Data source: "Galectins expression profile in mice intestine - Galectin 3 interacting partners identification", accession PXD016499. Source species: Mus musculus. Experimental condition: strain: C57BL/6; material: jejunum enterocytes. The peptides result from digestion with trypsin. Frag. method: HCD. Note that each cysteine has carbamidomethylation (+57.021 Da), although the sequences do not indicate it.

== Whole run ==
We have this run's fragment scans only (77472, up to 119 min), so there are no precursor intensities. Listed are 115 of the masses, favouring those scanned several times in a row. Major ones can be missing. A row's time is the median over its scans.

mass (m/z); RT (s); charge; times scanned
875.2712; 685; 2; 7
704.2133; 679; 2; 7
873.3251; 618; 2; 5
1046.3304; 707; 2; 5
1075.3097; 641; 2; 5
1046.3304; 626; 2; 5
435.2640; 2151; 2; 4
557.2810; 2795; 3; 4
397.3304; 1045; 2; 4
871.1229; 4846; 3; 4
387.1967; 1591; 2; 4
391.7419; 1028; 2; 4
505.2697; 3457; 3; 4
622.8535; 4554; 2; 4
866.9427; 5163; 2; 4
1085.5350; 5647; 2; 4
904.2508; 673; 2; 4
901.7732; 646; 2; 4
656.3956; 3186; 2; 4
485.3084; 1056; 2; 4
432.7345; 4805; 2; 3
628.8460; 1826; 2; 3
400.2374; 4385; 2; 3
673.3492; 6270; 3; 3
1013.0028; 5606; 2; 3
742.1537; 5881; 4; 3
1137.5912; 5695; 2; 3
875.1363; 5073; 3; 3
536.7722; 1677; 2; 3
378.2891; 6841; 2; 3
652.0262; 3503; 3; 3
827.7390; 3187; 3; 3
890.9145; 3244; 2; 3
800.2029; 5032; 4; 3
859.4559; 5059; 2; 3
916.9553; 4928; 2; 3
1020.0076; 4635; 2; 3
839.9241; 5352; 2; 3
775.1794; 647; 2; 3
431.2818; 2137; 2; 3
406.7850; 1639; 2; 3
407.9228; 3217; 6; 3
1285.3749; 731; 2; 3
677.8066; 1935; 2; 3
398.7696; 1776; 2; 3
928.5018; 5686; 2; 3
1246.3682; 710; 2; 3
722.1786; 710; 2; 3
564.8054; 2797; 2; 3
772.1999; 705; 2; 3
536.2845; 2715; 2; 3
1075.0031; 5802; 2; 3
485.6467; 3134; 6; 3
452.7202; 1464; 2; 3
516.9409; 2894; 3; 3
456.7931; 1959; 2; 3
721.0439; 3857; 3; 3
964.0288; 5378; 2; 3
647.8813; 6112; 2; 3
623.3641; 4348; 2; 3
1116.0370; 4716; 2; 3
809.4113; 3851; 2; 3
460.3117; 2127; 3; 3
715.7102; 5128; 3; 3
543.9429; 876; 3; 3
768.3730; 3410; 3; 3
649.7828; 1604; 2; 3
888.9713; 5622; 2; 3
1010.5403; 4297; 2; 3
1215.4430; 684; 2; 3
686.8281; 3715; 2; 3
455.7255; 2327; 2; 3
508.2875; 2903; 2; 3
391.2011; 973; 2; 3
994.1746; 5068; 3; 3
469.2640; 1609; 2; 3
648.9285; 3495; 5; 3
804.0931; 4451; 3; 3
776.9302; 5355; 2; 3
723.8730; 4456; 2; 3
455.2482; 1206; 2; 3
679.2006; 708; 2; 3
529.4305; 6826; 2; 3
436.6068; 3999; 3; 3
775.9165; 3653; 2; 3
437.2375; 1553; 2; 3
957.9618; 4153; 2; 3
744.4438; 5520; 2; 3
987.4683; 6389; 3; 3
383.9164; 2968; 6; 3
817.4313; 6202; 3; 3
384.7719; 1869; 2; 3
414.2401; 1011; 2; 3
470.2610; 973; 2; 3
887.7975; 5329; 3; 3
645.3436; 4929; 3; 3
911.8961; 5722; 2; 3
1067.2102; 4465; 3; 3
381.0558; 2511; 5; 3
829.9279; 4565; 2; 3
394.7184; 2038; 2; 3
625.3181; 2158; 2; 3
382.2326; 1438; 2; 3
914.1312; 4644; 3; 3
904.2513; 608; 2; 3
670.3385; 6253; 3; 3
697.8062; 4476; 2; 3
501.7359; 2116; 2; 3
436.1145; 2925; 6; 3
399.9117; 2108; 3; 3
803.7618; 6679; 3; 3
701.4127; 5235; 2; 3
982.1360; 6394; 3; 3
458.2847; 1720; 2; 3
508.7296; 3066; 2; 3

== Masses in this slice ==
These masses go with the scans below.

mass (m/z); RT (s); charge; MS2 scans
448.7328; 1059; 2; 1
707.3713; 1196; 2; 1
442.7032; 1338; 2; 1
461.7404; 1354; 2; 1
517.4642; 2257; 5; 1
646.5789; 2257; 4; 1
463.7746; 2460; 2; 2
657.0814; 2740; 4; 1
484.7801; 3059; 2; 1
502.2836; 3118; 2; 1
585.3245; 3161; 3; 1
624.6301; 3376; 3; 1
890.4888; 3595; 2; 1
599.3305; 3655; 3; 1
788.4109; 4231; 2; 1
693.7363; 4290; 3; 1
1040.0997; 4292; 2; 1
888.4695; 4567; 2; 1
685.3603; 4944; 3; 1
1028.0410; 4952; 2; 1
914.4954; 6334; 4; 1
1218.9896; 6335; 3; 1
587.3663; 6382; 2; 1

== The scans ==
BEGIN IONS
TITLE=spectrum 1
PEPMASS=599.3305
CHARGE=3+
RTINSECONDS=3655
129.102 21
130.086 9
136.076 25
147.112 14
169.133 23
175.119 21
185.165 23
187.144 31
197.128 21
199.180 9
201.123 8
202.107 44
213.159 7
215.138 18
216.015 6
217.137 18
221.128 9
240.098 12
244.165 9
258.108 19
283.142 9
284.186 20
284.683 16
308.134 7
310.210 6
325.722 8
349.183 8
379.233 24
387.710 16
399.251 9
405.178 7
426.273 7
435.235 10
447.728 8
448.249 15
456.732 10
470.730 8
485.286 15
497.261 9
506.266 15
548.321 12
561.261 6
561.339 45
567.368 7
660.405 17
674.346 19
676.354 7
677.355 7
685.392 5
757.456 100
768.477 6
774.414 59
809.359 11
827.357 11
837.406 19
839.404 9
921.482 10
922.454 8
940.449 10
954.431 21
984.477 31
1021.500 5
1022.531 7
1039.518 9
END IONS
Ranked matches: {"(ac)-AGHFDKEIVPVLVSSR": "75%"}
Ions assigned: 175.119 y(1); 349.183 y(3); 448.249 y(4); 561.339 y(5); 660.405 y(6); 757.456 y(7); 379.233 y(7)^2+; 308.134 b(3); 827.357 b(7); 940.449 b(8); 470.730 b(8)^2+; 1039.518 b(9); 809.359 b(7)-H2O; 405.178 b(7)-H2O^2+; 922.454 b(8)-H2O; 1021.500 b(9)-H2O; 310.210 int(IVP)

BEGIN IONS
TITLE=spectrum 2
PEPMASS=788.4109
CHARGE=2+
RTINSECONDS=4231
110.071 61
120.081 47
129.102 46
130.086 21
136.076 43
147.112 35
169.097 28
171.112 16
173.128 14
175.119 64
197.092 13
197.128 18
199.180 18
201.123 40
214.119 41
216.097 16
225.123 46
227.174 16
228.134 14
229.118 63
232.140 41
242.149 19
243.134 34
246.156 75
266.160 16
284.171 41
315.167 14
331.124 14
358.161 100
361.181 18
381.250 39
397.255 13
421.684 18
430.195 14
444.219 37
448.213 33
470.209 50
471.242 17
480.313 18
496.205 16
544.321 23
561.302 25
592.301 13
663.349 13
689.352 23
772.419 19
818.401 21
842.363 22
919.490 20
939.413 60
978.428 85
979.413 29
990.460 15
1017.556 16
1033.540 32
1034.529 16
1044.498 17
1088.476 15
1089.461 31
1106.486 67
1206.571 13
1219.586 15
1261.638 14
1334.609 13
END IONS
Ranked matches: {"VNTDINFEVFIHK": "99%"}
Ions assigned: 147.112 y(1); 284.171 y(2); 397.255 y(3); 544.321 y(4); 919.490 y(7); 1033.540 y(8); 1261.638 y(10); 214.119 b(2); 315.167 b(3); 430.195 b(4); 129.102 y(1)-H2O; 130.086 y(1)-NH3; 266.160 y(2)-H2O; 197.092 b(2)-NH3; 331.124 int(NTD); 110.071 imm(H); 120.081 imm(F)
Probably co-isolated: IPAYFITVHDPAVPPGEDPDGR, 3+, precursor 788.39. Ions: 175.119 y(1); 232.140 y(2); 444.219 y(4); 842.363 y(8); 939.413 y(9); 1206.571 y(12)

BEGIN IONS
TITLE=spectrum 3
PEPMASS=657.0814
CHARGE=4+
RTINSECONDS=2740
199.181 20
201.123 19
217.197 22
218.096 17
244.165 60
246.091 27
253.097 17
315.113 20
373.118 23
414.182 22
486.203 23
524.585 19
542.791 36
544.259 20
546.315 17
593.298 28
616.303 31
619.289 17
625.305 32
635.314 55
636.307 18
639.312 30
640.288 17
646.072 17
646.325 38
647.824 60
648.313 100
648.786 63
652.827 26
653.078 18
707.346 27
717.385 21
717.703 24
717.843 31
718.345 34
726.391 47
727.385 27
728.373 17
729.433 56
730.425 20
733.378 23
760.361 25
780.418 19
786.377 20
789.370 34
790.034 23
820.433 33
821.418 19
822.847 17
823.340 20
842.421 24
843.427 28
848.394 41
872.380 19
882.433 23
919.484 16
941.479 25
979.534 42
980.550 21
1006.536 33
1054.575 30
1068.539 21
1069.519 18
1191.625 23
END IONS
Ranked matches: unassigned

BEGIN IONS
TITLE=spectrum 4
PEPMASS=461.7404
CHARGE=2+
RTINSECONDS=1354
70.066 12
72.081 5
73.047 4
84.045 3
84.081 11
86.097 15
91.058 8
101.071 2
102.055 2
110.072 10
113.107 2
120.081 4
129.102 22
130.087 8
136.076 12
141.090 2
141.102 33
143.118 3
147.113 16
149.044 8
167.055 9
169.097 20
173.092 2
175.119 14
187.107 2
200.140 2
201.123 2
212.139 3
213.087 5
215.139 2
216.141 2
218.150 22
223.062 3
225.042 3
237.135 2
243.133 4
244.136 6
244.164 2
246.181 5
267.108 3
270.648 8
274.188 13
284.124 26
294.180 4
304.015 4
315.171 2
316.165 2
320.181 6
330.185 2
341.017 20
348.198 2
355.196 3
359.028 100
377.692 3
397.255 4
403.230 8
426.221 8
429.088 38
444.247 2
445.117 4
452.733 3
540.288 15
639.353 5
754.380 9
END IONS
Ranked matches: {"(+26)-AADVHEVR": "65%"}
Ions assigned: 175.119 y(1); 274.188 y(2); 403.230 y(3); 540.288 y(4); 270.648 y(4)^2+; 639.353 y(5); 320.181 y(5)^2+; 754.380 y(6); 377.692 y(6)^2+; 169.097 b(2); 284.124 b(3); 70.066 a(1); 141.102 a(2); 452.733 prec-H2O^2+; 72.081 imm(V); 84.045 imm(E-H2O); 102.055 imm(E); 110.072 imm(H)

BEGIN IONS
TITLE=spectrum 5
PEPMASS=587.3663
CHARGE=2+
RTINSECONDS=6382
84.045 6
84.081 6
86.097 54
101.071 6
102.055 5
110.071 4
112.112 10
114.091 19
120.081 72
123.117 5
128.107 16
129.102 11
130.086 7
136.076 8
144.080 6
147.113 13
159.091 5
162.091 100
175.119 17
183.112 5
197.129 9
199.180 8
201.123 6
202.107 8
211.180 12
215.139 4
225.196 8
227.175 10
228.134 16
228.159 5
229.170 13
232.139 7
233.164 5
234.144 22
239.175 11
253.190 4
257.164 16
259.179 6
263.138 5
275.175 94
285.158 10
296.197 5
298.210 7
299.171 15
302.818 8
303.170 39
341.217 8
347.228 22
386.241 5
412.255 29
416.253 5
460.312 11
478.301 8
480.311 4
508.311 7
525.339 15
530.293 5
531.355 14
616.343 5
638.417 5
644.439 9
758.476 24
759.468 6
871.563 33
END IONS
Ranked matches: {"(ac)-FLLNLAIISK": "80%"}
Ions assigned: 147.113 y(1); 234.144 y(2); 347.228 y(3); 460.312 y(4); 531.355 y(5); 644.439 y(6); 758.476 y(7); 871.563 y(8); 303.170 b(2); 416.253 b(3); 530.293 b(4); 129.102 y(1)-H2O; 130.086 y(1)-NH3; 285.158 b(2)-H2O; 162.091 a(1); 275.175 a(2); 183.112 int(IS-H2O); 199.180 int(LL-CO); 201.123 int(IS); 227.175 int(LL); 228.134 int(LN); 298.210 int(LAI); 299.171 int(NLA); 341.217 int(LLN); 412.255 int(LNLA); 84.081 imm(K-NH3); 86.097 imm(L/I); 120.081 imm(F)

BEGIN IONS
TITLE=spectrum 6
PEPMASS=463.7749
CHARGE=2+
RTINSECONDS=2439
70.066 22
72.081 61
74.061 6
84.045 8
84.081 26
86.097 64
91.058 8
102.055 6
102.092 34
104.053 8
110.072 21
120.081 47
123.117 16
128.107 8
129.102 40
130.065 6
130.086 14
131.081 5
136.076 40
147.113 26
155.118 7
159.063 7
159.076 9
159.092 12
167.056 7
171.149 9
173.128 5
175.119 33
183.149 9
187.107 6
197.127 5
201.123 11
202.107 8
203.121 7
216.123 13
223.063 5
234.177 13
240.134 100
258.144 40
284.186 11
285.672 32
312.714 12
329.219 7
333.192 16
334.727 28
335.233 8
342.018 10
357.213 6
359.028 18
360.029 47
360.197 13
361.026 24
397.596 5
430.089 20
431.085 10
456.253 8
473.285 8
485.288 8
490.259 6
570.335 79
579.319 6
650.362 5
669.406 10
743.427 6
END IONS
Ranked matches: {"ASVVPLGAGR": "99%"}
Ions assigned: 175.119 y(1); 360.197 y(4); 473.285 y(5); 570.335 y(6); 285.672 y(6)^2+; 669.406 y(7); 159.076 b(2); 258.144 b(3); 357.213 b(4); 456.253 y(5)-NH3; 240.134 b(3)-H2O; 131.081 a(2); 329.219 a(4); 187.107 int(SV); 197.127 int(VP); 70.066 imm(P); 72.081 imm(V); 86.097 imm(L/I)

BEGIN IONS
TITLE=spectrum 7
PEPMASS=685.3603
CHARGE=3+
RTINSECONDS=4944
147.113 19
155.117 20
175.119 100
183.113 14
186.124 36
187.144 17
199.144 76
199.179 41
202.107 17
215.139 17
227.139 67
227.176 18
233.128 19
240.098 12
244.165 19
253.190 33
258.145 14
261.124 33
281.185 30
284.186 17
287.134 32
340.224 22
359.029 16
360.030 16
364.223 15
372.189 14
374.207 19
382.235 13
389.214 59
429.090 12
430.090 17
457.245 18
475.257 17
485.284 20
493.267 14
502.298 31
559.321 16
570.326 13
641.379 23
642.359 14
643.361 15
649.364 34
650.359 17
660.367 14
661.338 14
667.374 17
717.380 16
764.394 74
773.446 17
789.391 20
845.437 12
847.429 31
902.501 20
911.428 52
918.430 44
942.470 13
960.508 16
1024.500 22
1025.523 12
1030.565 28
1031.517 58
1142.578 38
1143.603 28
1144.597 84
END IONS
Ranked matches: {"GKPYLTLEQLM(ox)DFINQK": "99%"}
Ions assigned: 147.113 y(1); 389.214 y(3); 502.298 y(4); 649.364 y(5); 764.394 y(6); 911.428 y(7); 1024.500 y(8); 186.124 b(2); 559.321 b(5); 660.367 b(6); 773.446 b(7); 902.501 b(8); 1030.565 b(9); 258.145 y(2)-NH3; 372.189 y(3)-NH3; 847.429 y(7)-CH4SO; 960.508 y(8)-CH4SO; 642.359 b(6)-H2O; 374.207 int(PYL); 475.257 int(PYLT); 717.380 int(PYLTLE)

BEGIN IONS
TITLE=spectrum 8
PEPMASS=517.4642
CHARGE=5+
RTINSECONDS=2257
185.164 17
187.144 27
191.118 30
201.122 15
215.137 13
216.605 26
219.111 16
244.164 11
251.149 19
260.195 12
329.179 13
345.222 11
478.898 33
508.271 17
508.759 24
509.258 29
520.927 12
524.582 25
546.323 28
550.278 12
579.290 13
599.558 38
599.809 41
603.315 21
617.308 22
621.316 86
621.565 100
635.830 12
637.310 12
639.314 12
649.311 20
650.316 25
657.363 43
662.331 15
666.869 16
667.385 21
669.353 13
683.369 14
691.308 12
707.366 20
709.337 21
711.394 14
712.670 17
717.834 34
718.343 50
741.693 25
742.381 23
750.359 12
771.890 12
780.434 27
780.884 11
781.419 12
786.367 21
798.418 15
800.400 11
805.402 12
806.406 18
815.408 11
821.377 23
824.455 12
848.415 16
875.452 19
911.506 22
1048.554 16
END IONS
Ranked matches: {"TSNRPLMVIHHLDECPHSQALK": "90%"}
Ions assigned: 260.195 y(2); 546.323 y(5); 780.434 y(7); 649.311 y(11)^2+; 717.834 y(12)^2+; 478.898 y(12)^3+; 786.367 y(13)^2+; 524.582 y(13)^3+; 800.400 b(7); 709.337 y(12)-NH3^2+

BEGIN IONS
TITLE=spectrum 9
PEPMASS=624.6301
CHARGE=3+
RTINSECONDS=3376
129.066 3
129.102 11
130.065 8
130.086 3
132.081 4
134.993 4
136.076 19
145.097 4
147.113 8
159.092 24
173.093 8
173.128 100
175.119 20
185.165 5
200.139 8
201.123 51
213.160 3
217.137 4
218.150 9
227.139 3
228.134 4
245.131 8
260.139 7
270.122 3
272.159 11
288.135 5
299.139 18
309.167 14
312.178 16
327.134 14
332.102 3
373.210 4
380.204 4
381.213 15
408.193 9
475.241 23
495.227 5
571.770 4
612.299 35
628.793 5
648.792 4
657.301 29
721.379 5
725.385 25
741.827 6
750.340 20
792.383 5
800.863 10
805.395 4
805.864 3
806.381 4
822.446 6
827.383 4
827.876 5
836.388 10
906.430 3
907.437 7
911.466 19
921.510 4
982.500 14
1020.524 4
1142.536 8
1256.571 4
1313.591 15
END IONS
Ranked matches: {"SLATWGNCAWLHYHR": "99%"}
Ions assigned: 175.119 y(1); 312.178 y(2); 475.241 y(3); 612.299 y(4); 725.385 y(5); 911.466 y(6); 982.500 y(7); 1142.536 y(8); 571.770 y(8)^2+; 1256.571 y(9); 628.793 y(9)^2+; 1313.591 y(10); 657.301 y(10)^2+; 750.340 y(11)^2+; 800.863 y(12)^2+; 836.388 y(13)^2+; 201.123 b(2); 272.159 b(3); 373.210 b(4); 648.792 y(10)-NH3^2+; 741.827 y(11)-NH3^2+; 827.383 y(13)-H2O^2+; 827.876 y(13)-NH3^2+; 173.128 a(2); 145.097 int(AT-CO); 173.093 int(AT); 260.139 int(TW-CO); 270.122 int(TW-H2O); 288.135 int(TW); 332.102 int(GNC); 136.076 imm(Y); 159.092 imm(W)

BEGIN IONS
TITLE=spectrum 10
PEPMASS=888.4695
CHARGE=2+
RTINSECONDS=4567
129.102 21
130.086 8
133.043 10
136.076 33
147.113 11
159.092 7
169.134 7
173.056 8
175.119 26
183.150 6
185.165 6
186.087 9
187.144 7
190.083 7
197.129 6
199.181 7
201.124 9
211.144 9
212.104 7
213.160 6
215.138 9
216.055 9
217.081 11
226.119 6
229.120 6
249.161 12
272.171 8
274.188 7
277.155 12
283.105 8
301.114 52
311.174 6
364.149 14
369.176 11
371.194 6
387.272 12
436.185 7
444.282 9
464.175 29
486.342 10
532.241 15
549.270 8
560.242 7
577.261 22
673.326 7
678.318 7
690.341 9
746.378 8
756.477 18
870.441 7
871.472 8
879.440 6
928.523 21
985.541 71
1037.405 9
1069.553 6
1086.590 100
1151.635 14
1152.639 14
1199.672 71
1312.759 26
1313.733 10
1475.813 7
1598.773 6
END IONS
Ranked matches: {"DGQYLLTGGDNGVVIVR": "99%"}
Ions assigned: 175.119 y(1); 274.188 y(2); 387.272 y(3); 486.342 y(4); 756.477 y(7); 928.523 y(9); 985.541 y(10); 1086.590 y(11); 1199.672 y(12); 1312.759 y(13); 1475.813 y(14); 173.056 b(2); 301.114 b(3); 464.175 b(4); 577.261 b(5); 690.341 b(6); 283.105 b(3)-H2O; 673.326 b(6)-NH3; 436.185 a(4); 549.270 a(5); 185.165 int(VI-CO); 186.087 int(GQ); 187.144 int(LT-CO); 197.129 int(LT-H2O); 213.160 int(VI); 215.138 int(LT); 249.161 int(YL-CO); 277.155 int(YL); 136.076 imm(Y)

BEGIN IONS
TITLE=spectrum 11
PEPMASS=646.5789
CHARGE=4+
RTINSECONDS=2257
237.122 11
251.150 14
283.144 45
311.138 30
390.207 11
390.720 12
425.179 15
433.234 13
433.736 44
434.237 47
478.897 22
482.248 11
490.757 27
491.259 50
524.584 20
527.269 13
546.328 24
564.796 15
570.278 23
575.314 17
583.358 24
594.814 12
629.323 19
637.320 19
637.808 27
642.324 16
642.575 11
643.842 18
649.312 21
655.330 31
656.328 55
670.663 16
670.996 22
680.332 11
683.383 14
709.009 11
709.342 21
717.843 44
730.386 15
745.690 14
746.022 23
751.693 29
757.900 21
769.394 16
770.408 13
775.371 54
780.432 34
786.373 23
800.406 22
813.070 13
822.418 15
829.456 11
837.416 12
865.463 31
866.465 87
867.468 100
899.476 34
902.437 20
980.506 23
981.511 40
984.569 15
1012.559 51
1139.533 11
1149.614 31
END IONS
Same neutral mass as scan 8, in a different charge state and at about the same time. Shared peaks include scan 8's b(7), y(5), y(7), y(11)^2+, y(12)^2+, y(12)^3+, y(13)^2+ and y(13)^3+.
Ranked matches: {"TSNRPLMVIHHLDECPHSQALK": "99%"}
Ions assigned: 546.328 y(5); 683.383 y(6); 780.432 y(7); 390.720 y(7)^2+; 649.312 y(11)^2+; 717.843 y(12)^2+; 478.897 y(12)^3+; 786.373 y(13)^2+; 524.584 y(13)^3+; 800.406 b(7); 899.476 b(8); 1012.559 b(9); 1149.614 b(10); 575.314 b(10)^2+; 643.842 b(11)^2+; 757.900 b(13)^2+; 822.418 b(14)^2+; 902.437 b(15)^2+; 709.009 b(18)^3+; 751.693 b(19)^3+; 775.371 b(20)^3+; 813.070 b(21)^3+; 984.569 a(9); 642.324 prec-NH3^4+; 642.575 prec-NH3^4+ 13C; 709.342 b(18)^3+ 13C
Probably co-isolated: YFNPIGAHASGR, 2+, precursor 645.32. Ions: 311.138 b(2); 390.207 y(4); 425.179 b(3); 527.269 y(5); 655.330 y(7); 865.463 y(9)

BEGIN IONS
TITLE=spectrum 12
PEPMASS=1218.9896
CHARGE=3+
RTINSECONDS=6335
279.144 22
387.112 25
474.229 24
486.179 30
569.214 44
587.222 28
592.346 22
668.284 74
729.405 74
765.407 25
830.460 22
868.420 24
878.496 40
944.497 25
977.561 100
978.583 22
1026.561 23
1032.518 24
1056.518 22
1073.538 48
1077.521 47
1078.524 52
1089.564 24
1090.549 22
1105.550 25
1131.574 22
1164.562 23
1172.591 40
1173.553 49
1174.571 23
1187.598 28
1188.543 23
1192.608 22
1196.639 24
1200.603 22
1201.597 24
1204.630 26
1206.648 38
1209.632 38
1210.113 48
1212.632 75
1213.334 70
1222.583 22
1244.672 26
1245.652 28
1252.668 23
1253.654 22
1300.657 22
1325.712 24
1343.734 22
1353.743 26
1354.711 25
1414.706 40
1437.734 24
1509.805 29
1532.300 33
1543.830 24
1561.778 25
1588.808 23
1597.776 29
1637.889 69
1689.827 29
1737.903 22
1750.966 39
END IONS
Ranked matches: unidentified

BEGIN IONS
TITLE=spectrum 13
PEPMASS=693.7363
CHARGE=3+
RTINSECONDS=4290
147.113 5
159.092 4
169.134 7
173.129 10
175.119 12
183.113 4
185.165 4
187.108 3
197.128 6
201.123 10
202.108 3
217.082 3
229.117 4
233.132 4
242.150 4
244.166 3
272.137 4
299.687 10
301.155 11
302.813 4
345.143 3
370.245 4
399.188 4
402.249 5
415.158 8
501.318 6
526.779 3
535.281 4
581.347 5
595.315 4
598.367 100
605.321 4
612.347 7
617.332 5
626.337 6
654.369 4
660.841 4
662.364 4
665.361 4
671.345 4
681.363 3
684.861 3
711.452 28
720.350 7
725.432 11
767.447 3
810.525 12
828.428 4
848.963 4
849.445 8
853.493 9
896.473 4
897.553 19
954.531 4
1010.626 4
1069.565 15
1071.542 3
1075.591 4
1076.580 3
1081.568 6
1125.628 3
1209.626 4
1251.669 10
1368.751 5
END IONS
Ranked matches: {"KLQNQLQTDLSVIPVINR": "99%"}
Ions assigned: 175.119 y(1); 402.249 y(3); 501.318 y(4); 598.367 y(5); 299.687 y(5)^2+; 711.452 y(6); 810.525 y(7); 897.553 y(8); 370.245 b(3); 612.347 b(5); 725.432 b(6); 853.493 b(7); 954.531 b(8); 1069.565 b(9); 535.281 b(9)^2+; 1368.751 b(12); 272.137 y(2)-NH3; 581.347 y(5)-NH3; 595.315 b(5)-NH3; 526.779 b(9)-NH3^2+; 1251.669 b(11)-H2O; 626.337 b(11)-H2O^2+; 169.134 int(PV-CO); 173.129 int(LS-CO); 183.113 int(LS-H2O); 187.108 int(SV); 197.128 int(PV); 201.123 int(LS); 217.082 int(TD); 229.117 int(DL); 242.150 int(LQ); 345.143 int(QTD)

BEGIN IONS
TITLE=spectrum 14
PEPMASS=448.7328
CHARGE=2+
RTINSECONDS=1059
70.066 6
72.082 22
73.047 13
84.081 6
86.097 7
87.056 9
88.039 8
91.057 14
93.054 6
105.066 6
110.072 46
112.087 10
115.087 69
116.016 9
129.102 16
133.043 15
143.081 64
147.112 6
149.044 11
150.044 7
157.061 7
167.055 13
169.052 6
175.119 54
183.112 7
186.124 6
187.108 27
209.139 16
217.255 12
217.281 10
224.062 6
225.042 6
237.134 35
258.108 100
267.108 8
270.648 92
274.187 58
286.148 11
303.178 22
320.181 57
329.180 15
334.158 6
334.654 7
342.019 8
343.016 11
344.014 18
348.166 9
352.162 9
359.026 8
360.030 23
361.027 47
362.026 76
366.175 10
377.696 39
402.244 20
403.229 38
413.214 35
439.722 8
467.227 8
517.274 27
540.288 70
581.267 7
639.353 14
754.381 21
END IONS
Ranked matches: {"AADVHEVR": "99%"}
Ions assigned: 175.119 y(1); 274.187 y(2); 403.229 y(3); 540.288 y(4); 270.648 y(4)^2+; 639.353 y(5); 320.181 y(5)^2+; 754.381 y(6); 377.696 y(6)^2+; 413.214 y(7)^2+; 143.081 b(2); 258.108 b(3); 115.087 a(2); 267.108 int(HE); 352.162 int(DVH); 72.082 imm(V); 88.039 imm(D); 110.072 imm(H); 112.087 imm(R-NH3)
Probably co-isolated: HVETNSCDVQR, 3+, precursor 448.87. Ions: 237.134 b(2); 303.178 y(2); 366.175 b(3); 402.244 y(3); 467.227 b(4); 517.274 y(4); 581.267 b(5)

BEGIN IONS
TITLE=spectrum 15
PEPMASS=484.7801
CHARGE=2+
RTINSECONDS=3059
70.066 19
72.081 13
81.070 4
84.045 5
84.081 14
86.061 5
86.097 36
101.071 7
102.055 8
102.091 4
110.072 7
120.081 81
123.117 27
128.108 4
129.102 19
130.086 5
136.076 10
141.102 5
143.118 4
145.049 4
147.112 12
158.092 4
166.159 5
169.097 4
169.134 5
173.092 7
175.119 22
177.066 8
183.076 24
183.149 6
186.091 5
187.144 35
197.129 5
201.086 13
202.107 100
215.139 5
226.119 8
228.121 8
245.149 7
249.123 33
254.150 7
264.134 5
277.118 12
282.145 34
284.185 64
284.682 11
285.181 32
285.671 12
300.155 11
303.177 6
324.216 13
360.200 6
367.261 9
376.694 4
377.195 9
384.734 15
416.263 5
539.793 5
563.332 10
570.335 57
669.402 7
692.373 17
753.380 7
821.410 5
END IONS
Against scan 6, this peptide measures about 42.01 Da heavier. Recurring here: scan 6's y(1), y(4), y(6), y(6)^2+ and y(7). Shifted by that mass: scan 6's b(2) to 201.086, b(3) to 300.155.
Ranked matches: {"(ac)-ASVVPLGAGR": "80%"}
Ions assigned: 175.119 y(1); 303.177 y(3); 360.200 y(4); 570.335 y(6); 285.671 y(6)^2+; 669.402 y(7); 201.086 b(2); 300.155 b(3); 158.092 y(1)-NH3; 183.076 b(2)-H2O; 282.145 b(3)-H2O; 86.061 a(1); 173.092 a(2); 70.066 imm(P); 72.081 imm(V); 86.097 imm(L/I)

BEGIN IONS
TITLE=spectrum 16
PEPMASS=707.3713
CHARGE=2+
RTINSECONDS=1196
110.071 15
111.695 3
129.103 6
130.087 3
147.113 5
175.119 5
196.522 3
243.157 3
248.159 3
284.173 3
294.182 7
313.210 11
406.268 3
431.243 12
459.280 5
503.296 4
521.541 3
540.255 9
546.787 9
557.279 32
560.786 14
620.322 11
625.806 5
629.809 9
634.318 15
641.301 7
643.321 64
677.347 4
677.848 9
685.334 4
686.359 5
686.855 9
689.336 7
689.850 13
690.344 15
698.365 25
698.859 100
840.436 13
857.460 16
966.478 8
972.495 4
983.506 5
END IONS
Ranked matches: {"RREDQGLQHFK": "99%"}
Ions assigned: 147.113 y(1); 294.182 y(2); 431.243 y(3); 857.460 y(7); 972.495 y(8); 313.210 b(2); 557.279 b(4); 685.334 b(5); 983.506 b(8); 560.786 b(9)^2+; 634.318 b(10)^2+; 129.103 y(1)-H2O; 130.087 y(1)-NH3; 840.436 y(7)-NH3; 620.322 y(10)-H2O^2+; 540.255 b(4)-NH3; 966.478 b(8)-NH3; 625.806 b(10)-NH3^2+; 698.365 prec-H2O^2+; 698.859 prec-NH3^2+; 110.071 imm(H)

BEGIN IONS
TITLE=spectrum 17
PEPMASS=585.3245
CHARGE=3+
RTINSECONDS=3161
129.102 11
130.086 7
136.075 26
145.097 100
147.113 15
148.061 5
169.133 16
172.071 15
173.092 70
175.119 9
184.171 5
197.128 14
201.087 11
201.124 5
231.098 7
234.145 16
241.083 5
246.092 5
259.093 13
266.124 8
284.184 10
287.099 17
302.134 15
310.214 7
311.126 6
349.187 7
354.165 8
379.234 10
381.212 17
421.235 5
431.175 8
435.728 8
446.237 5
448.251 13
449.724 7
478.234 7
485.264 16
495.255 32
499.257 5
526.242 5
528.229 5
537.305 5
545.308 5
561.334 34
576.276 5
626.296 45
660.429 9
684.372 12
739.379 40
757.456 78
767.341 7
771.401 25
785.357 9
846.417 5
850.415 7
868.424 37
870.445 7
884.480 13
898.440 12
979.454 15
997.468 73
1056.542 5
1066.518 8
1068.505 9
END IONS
Ranked matches: {"AGHFDKEIVPVLVSSR": "99%"}
Ions assigned: 175.119 y(1); 349.187 y(3); 448.251 y(4); 561.334 y(5); 757.456 y(7); 379.234 y(7)^2+; 266.124 b(3); 785.357 b(7); 898.440 b(8); 449.724 b(8)^2+; 499.257 b(9)^2+; 767.341 b(7)-H2O; 870.445 a(8)
Probably co-isolated: NGDLSFQYVK, 2+, precursor 585.79. Ions: 147.113 y(1); 172.071 b(2); 287.099 b(3); 537.305 y(4); 684.372 y(5); 771.401 y(6)

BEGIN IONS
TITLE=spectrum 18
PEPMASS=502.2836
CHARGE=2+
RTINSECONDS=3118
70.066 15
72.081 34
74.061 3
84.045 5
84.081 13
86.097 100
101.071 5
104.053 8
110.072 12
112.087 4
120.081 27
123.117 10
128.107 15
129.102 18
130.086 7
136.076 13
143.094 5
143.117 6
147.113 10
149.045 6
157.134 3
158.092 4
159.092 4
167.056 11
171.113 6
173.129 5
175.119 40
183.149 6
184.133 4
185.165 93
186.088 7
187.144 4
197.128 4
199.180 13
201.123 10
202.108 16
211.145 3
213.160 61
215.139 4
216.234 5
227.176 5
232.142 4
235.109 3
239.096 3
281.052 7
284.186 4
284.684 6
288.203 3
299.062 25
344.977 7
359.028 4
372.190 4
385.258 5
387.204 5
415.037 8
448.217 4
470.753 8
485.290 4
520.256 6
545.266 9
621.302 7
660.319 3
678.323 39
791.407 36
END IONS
Ranked matches: {"VLIGTMVDR": "99%"}
Ions assigned: 175.119 y(1); 520.256 y(4); 621.302 y(5); 678.323 y(6); 791.407 y(7); 213.160 b(2); 158.092 y(1)-NH3; 372.190 y(3)-NH3; 660.319 y(6)-H2O; 387.204 y(7)-H2O^2+; 185.165 a(2); 143.117 int(IG-CO); 171.113 int(IG); 199.180 int(LI-CO); 227.176 int(LI); 72.081 imm(V); 74.061 imm(T); 86.097 imm(L/I); 104.053 imm(M); 112.087 imm(R-NH3)

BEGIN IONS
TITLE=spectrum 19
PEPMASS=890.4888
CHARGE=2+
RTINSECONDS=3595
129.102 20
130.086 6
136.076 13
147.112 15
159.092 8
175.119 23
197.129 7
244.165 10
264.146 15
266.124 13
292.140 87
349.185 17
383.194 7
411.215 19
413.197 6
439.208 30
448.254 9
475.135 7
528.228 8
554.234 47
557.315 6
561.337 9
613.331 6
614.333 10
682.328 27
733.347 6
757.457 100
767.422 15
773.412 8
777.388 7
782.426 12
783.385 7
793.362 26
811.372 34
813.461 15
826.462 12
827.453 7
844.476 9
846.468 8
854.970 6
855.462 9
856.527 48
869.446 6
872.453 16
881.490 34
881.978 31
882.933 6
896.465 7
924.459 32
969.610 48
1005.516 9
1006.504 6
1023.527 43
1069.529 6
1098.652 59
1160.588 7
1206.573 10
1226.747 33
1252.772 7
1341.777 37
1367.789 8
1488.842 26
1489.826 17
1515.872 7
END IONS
Against scan 17, this peptide measures about 26.01 Da heavier. The peaks in common include scan 17's y(1), y(3), y(4), y(5) and y(7). Moved by the same mass: that scan's b(3) to 292.140, b(7) to 811.372, b(8) to 924.459.
Ranked matches: {"(+26)-AGHFDKEIVPVLVSSR": "85%"}
Ions assigned: 175.119 y(1); 349.185 y(3); 448.254 y(4); 561.337 y(5); 757.457 y(7); 856.527 y(8); 969.610 y(9); 1098.652 y(10); 1226.747 y(11); 1341.777 y(12); 1488.842 y(13); 813.461 y(14)^2+; 292.140 b(3); 439.208 b(4); 554.234 b(5); 682.328 b(6); 811.372 b(7); 924.459 b(8); 1023.527 b(9); 793.362 b(7)-H2O; 1005.516 b(9)-H2O; 1006.504 b(9)-NH3; 264.146 a(3); 411.215 a(4); 896.465 a(8); 881.490 prec-H2O^2+; 881.978 prec-NH3^2+; 197.129 int(VP)

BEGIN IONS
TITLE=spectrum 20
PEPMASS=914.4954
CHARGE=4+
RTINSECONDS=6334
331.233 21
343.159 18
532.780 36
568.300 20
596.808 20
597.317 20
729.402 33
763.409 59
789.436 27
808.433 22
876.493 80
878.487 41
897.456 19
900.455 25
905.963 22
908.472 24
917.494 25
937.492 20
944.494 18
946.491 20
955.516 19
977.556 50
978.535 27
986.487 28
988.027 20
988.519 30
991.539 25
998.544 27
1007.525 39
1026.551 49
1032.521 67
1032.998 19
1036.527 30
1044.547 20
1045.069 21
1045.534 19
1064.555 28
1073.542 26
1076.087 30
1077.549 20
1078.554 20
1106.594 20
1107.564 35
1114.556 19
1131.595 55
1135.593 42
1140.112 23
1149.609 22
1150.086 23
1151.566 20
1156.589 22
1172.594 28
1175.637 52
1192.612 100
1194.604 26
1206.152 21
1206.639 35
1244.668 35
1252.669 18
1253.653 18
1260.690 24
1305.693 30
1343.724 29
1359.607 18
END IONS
Ranked matches: unassigned

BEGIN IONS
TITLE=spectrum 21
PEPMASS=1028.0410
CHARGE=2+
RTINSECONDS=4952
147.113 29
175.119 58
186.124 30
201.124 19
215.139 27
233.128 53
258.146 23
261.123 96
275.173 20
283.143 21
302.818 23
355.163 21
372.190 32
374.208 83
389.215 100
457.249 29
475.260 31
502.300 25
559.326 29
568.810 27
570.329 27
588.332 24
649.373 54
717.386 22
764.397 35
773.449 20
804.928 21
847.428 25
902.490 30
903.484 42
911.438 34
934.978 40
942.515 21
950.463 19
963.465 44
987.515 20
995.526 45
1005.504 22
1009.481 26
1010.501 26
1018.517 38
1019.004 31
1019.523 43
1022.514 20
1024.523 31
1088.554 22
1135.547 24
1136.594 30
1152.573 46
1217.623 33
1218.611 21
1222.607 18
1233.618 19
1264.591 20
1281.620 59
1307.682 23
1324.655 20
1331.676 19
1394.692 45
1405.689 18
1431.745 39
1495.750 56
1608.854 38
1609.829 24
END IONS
Ranked matches: {"GKPYLTLEQLM(ox)DFINQK at M+1": "99%"}
Ions assigned: 147.113 y(1); 275.173 y(2); 389.215 y(3); 502.300 y(4); 649.373 y(5); 764.397 y(6); 911.438 y(7); 1024.523 y(8); 1152.573 y(9); 1281.620 y(10); 1394.692 y(11); 1495.750 y(12); 1608.854 y(13); 804.928 y(13)^2+; 934.978 y(15)^2+; 186.124 b(2); 559.326 b(5); 773.449 b(7); 902.490 b(8); 1405.689 b(12); 258.146 y(2)-NH3; 372.190 y(3)-NH3; 847.428 y(7)-CH4SO; 1135.547 y(9)-NH3; 1217.623 y(10)-CH4SO; 1264.591 y(10)-NH3; 1431.745 y(12)-CH4SO; 1018.517 prec-H2O^2+; 215.139 int(LT); 233.128 int(PY-CO); 261.123 int(PY); 374.208 int(PYL); 475.260 int(PYLT); 717.386 int(PYLTLE)

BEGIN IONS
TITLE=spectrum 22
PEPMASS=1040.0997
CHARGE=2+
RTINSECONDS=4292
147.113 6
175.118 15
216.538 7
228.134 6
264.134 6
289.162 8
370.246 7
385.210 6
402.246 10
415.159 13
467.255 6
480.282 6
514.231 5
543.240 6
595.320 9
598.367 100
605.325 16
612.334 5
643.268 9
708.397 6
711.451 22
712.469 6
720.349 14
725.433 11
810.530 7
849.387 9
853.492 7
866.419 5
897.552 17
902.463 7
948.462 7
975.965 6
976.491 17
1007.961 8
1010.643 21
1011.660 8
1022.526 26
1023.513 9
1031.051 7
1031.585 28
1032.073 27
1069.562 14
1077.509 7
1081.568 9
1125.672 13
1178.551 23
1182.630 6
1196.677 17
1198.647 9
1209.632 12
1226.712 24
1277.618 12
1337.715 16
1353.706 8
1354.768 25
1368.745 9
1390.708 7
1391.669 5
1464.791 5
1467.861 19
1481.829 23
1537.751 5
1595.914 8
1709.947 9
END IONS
The same neutral mass as scan 13, in a different charge state and at about the same time. The peaks in common include scan 13's b(9), b(12), y(1), y(3), y(5), y(6), y(7) and y(8).
Ranked matches: {"KLQNQLQTDLSVIPVINR": "99%"}
Ions assigned: 175.118 y(1); 289.162 y(2); 402.246 y(3); 598.367 y(5); 711.451 y(6); 810.530 y(7); 897.552 y(8); 1010.643 y(9); 1125.672 y(10); 1226.712 y(11); 1354.768 y(12); 1467.861 y(13); 1595.914 y(14); 1709.947 y(15); 370.246 b(3); 725.433 b(6); 853.492 b(7); 1069.562 b(9); 1368.745 b(12); 1481.829 b(13); 467.255 b(4)-NH3; 595.320 b(5)-NH3; 708.397 b(6)-NH3; 1464.791 b(13)-NH3; 1031.585 prec-NH3^2+; 228.134 int(IN)

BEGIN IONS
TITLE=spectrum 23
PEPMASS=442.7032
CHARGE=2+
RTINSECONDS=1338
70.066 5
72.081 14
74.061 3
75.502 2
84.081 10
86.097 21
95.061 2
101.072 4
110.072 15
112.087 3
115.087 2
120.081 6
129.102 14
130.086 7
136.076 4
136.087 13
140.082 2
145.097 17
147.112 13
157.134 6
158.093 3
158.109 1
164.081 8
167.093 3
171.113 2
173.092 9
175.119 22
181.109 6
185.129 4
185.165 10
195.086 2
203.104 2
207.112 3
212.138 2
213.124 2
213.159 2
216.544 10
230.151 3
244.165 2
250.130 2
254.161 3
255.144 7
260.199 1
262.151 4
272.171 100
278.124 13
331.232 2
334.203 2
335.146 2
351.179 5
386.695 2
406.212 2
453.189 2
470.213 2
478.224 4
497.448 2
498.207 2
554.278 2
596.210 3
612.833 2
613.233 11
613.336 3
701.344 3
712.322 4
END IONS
Ranked matches: {"(+26)-HNGYDPR": "85%"}
Ions assigned: 175.119 y(1); 272.171 y(2); 164.081 b(1); 278.124 b(2); 335.146 b(3); 498.207 b(4); 613.233 b(5); 158.093 y(1)-NH3; 254.161 y(2)-H2O; 255.144 y(2)-NH3; 596.210 b(5)-NH3; 136.087 a(1); 250.130 a(2); 470.213 a(4); 70.066 imm(P); 110.072 imm(H); 112.087 imm(R-NH3); 136.076 imm(Y)

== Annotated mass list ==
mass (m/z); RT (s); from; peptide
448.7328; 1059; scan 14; AADVHEVR
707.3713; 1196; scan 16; RREDQGLQHFK
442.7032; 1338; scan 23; (+26)-HNGYDPR
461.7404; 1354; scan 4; (+26)-AADVHEVR (uncertain)
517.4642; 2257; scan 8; TSNRPLMVIHHLDECPHSQALK
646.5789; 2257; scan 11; TSNRPLMVIHHLDECPHSQALK
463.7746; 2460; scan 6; ASVVPLGAGR
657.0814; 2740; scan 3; unassigned
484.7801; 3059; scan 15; (ac)-ASVVPLGAGR (uncertain)
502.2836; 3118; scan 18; VLIGTMVDR
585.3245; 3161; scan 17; AGHFDKEIVPVLVSSR
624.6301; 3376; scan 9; SLATWGNCAWLHYHR
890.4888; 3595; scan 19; (+26)-AGHFDKEIVPVLVSSR
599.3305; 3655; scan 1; (ac)-AGHFDKEIVPVLVSSR (uncertain)
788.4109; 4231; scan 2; VNTDINFEVFIHK
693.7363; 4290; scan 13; KLQNQLQTDLSVIPVINR
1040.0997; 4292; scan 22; KLQNQLQTDLSVIPVINR
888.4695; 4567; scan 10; DGQYLLTGGDNGVVIVR
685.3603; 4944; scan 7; GKPYLTLEQLM(ox)DFINQK
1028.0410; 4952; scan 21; GKPYLTLEQLM(ox)DFINQK at M+1
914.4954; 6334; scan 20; unassigned
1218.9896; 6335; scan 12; unassigned
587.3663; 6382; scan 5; (ac)-FLLNLAIISK (uncertain)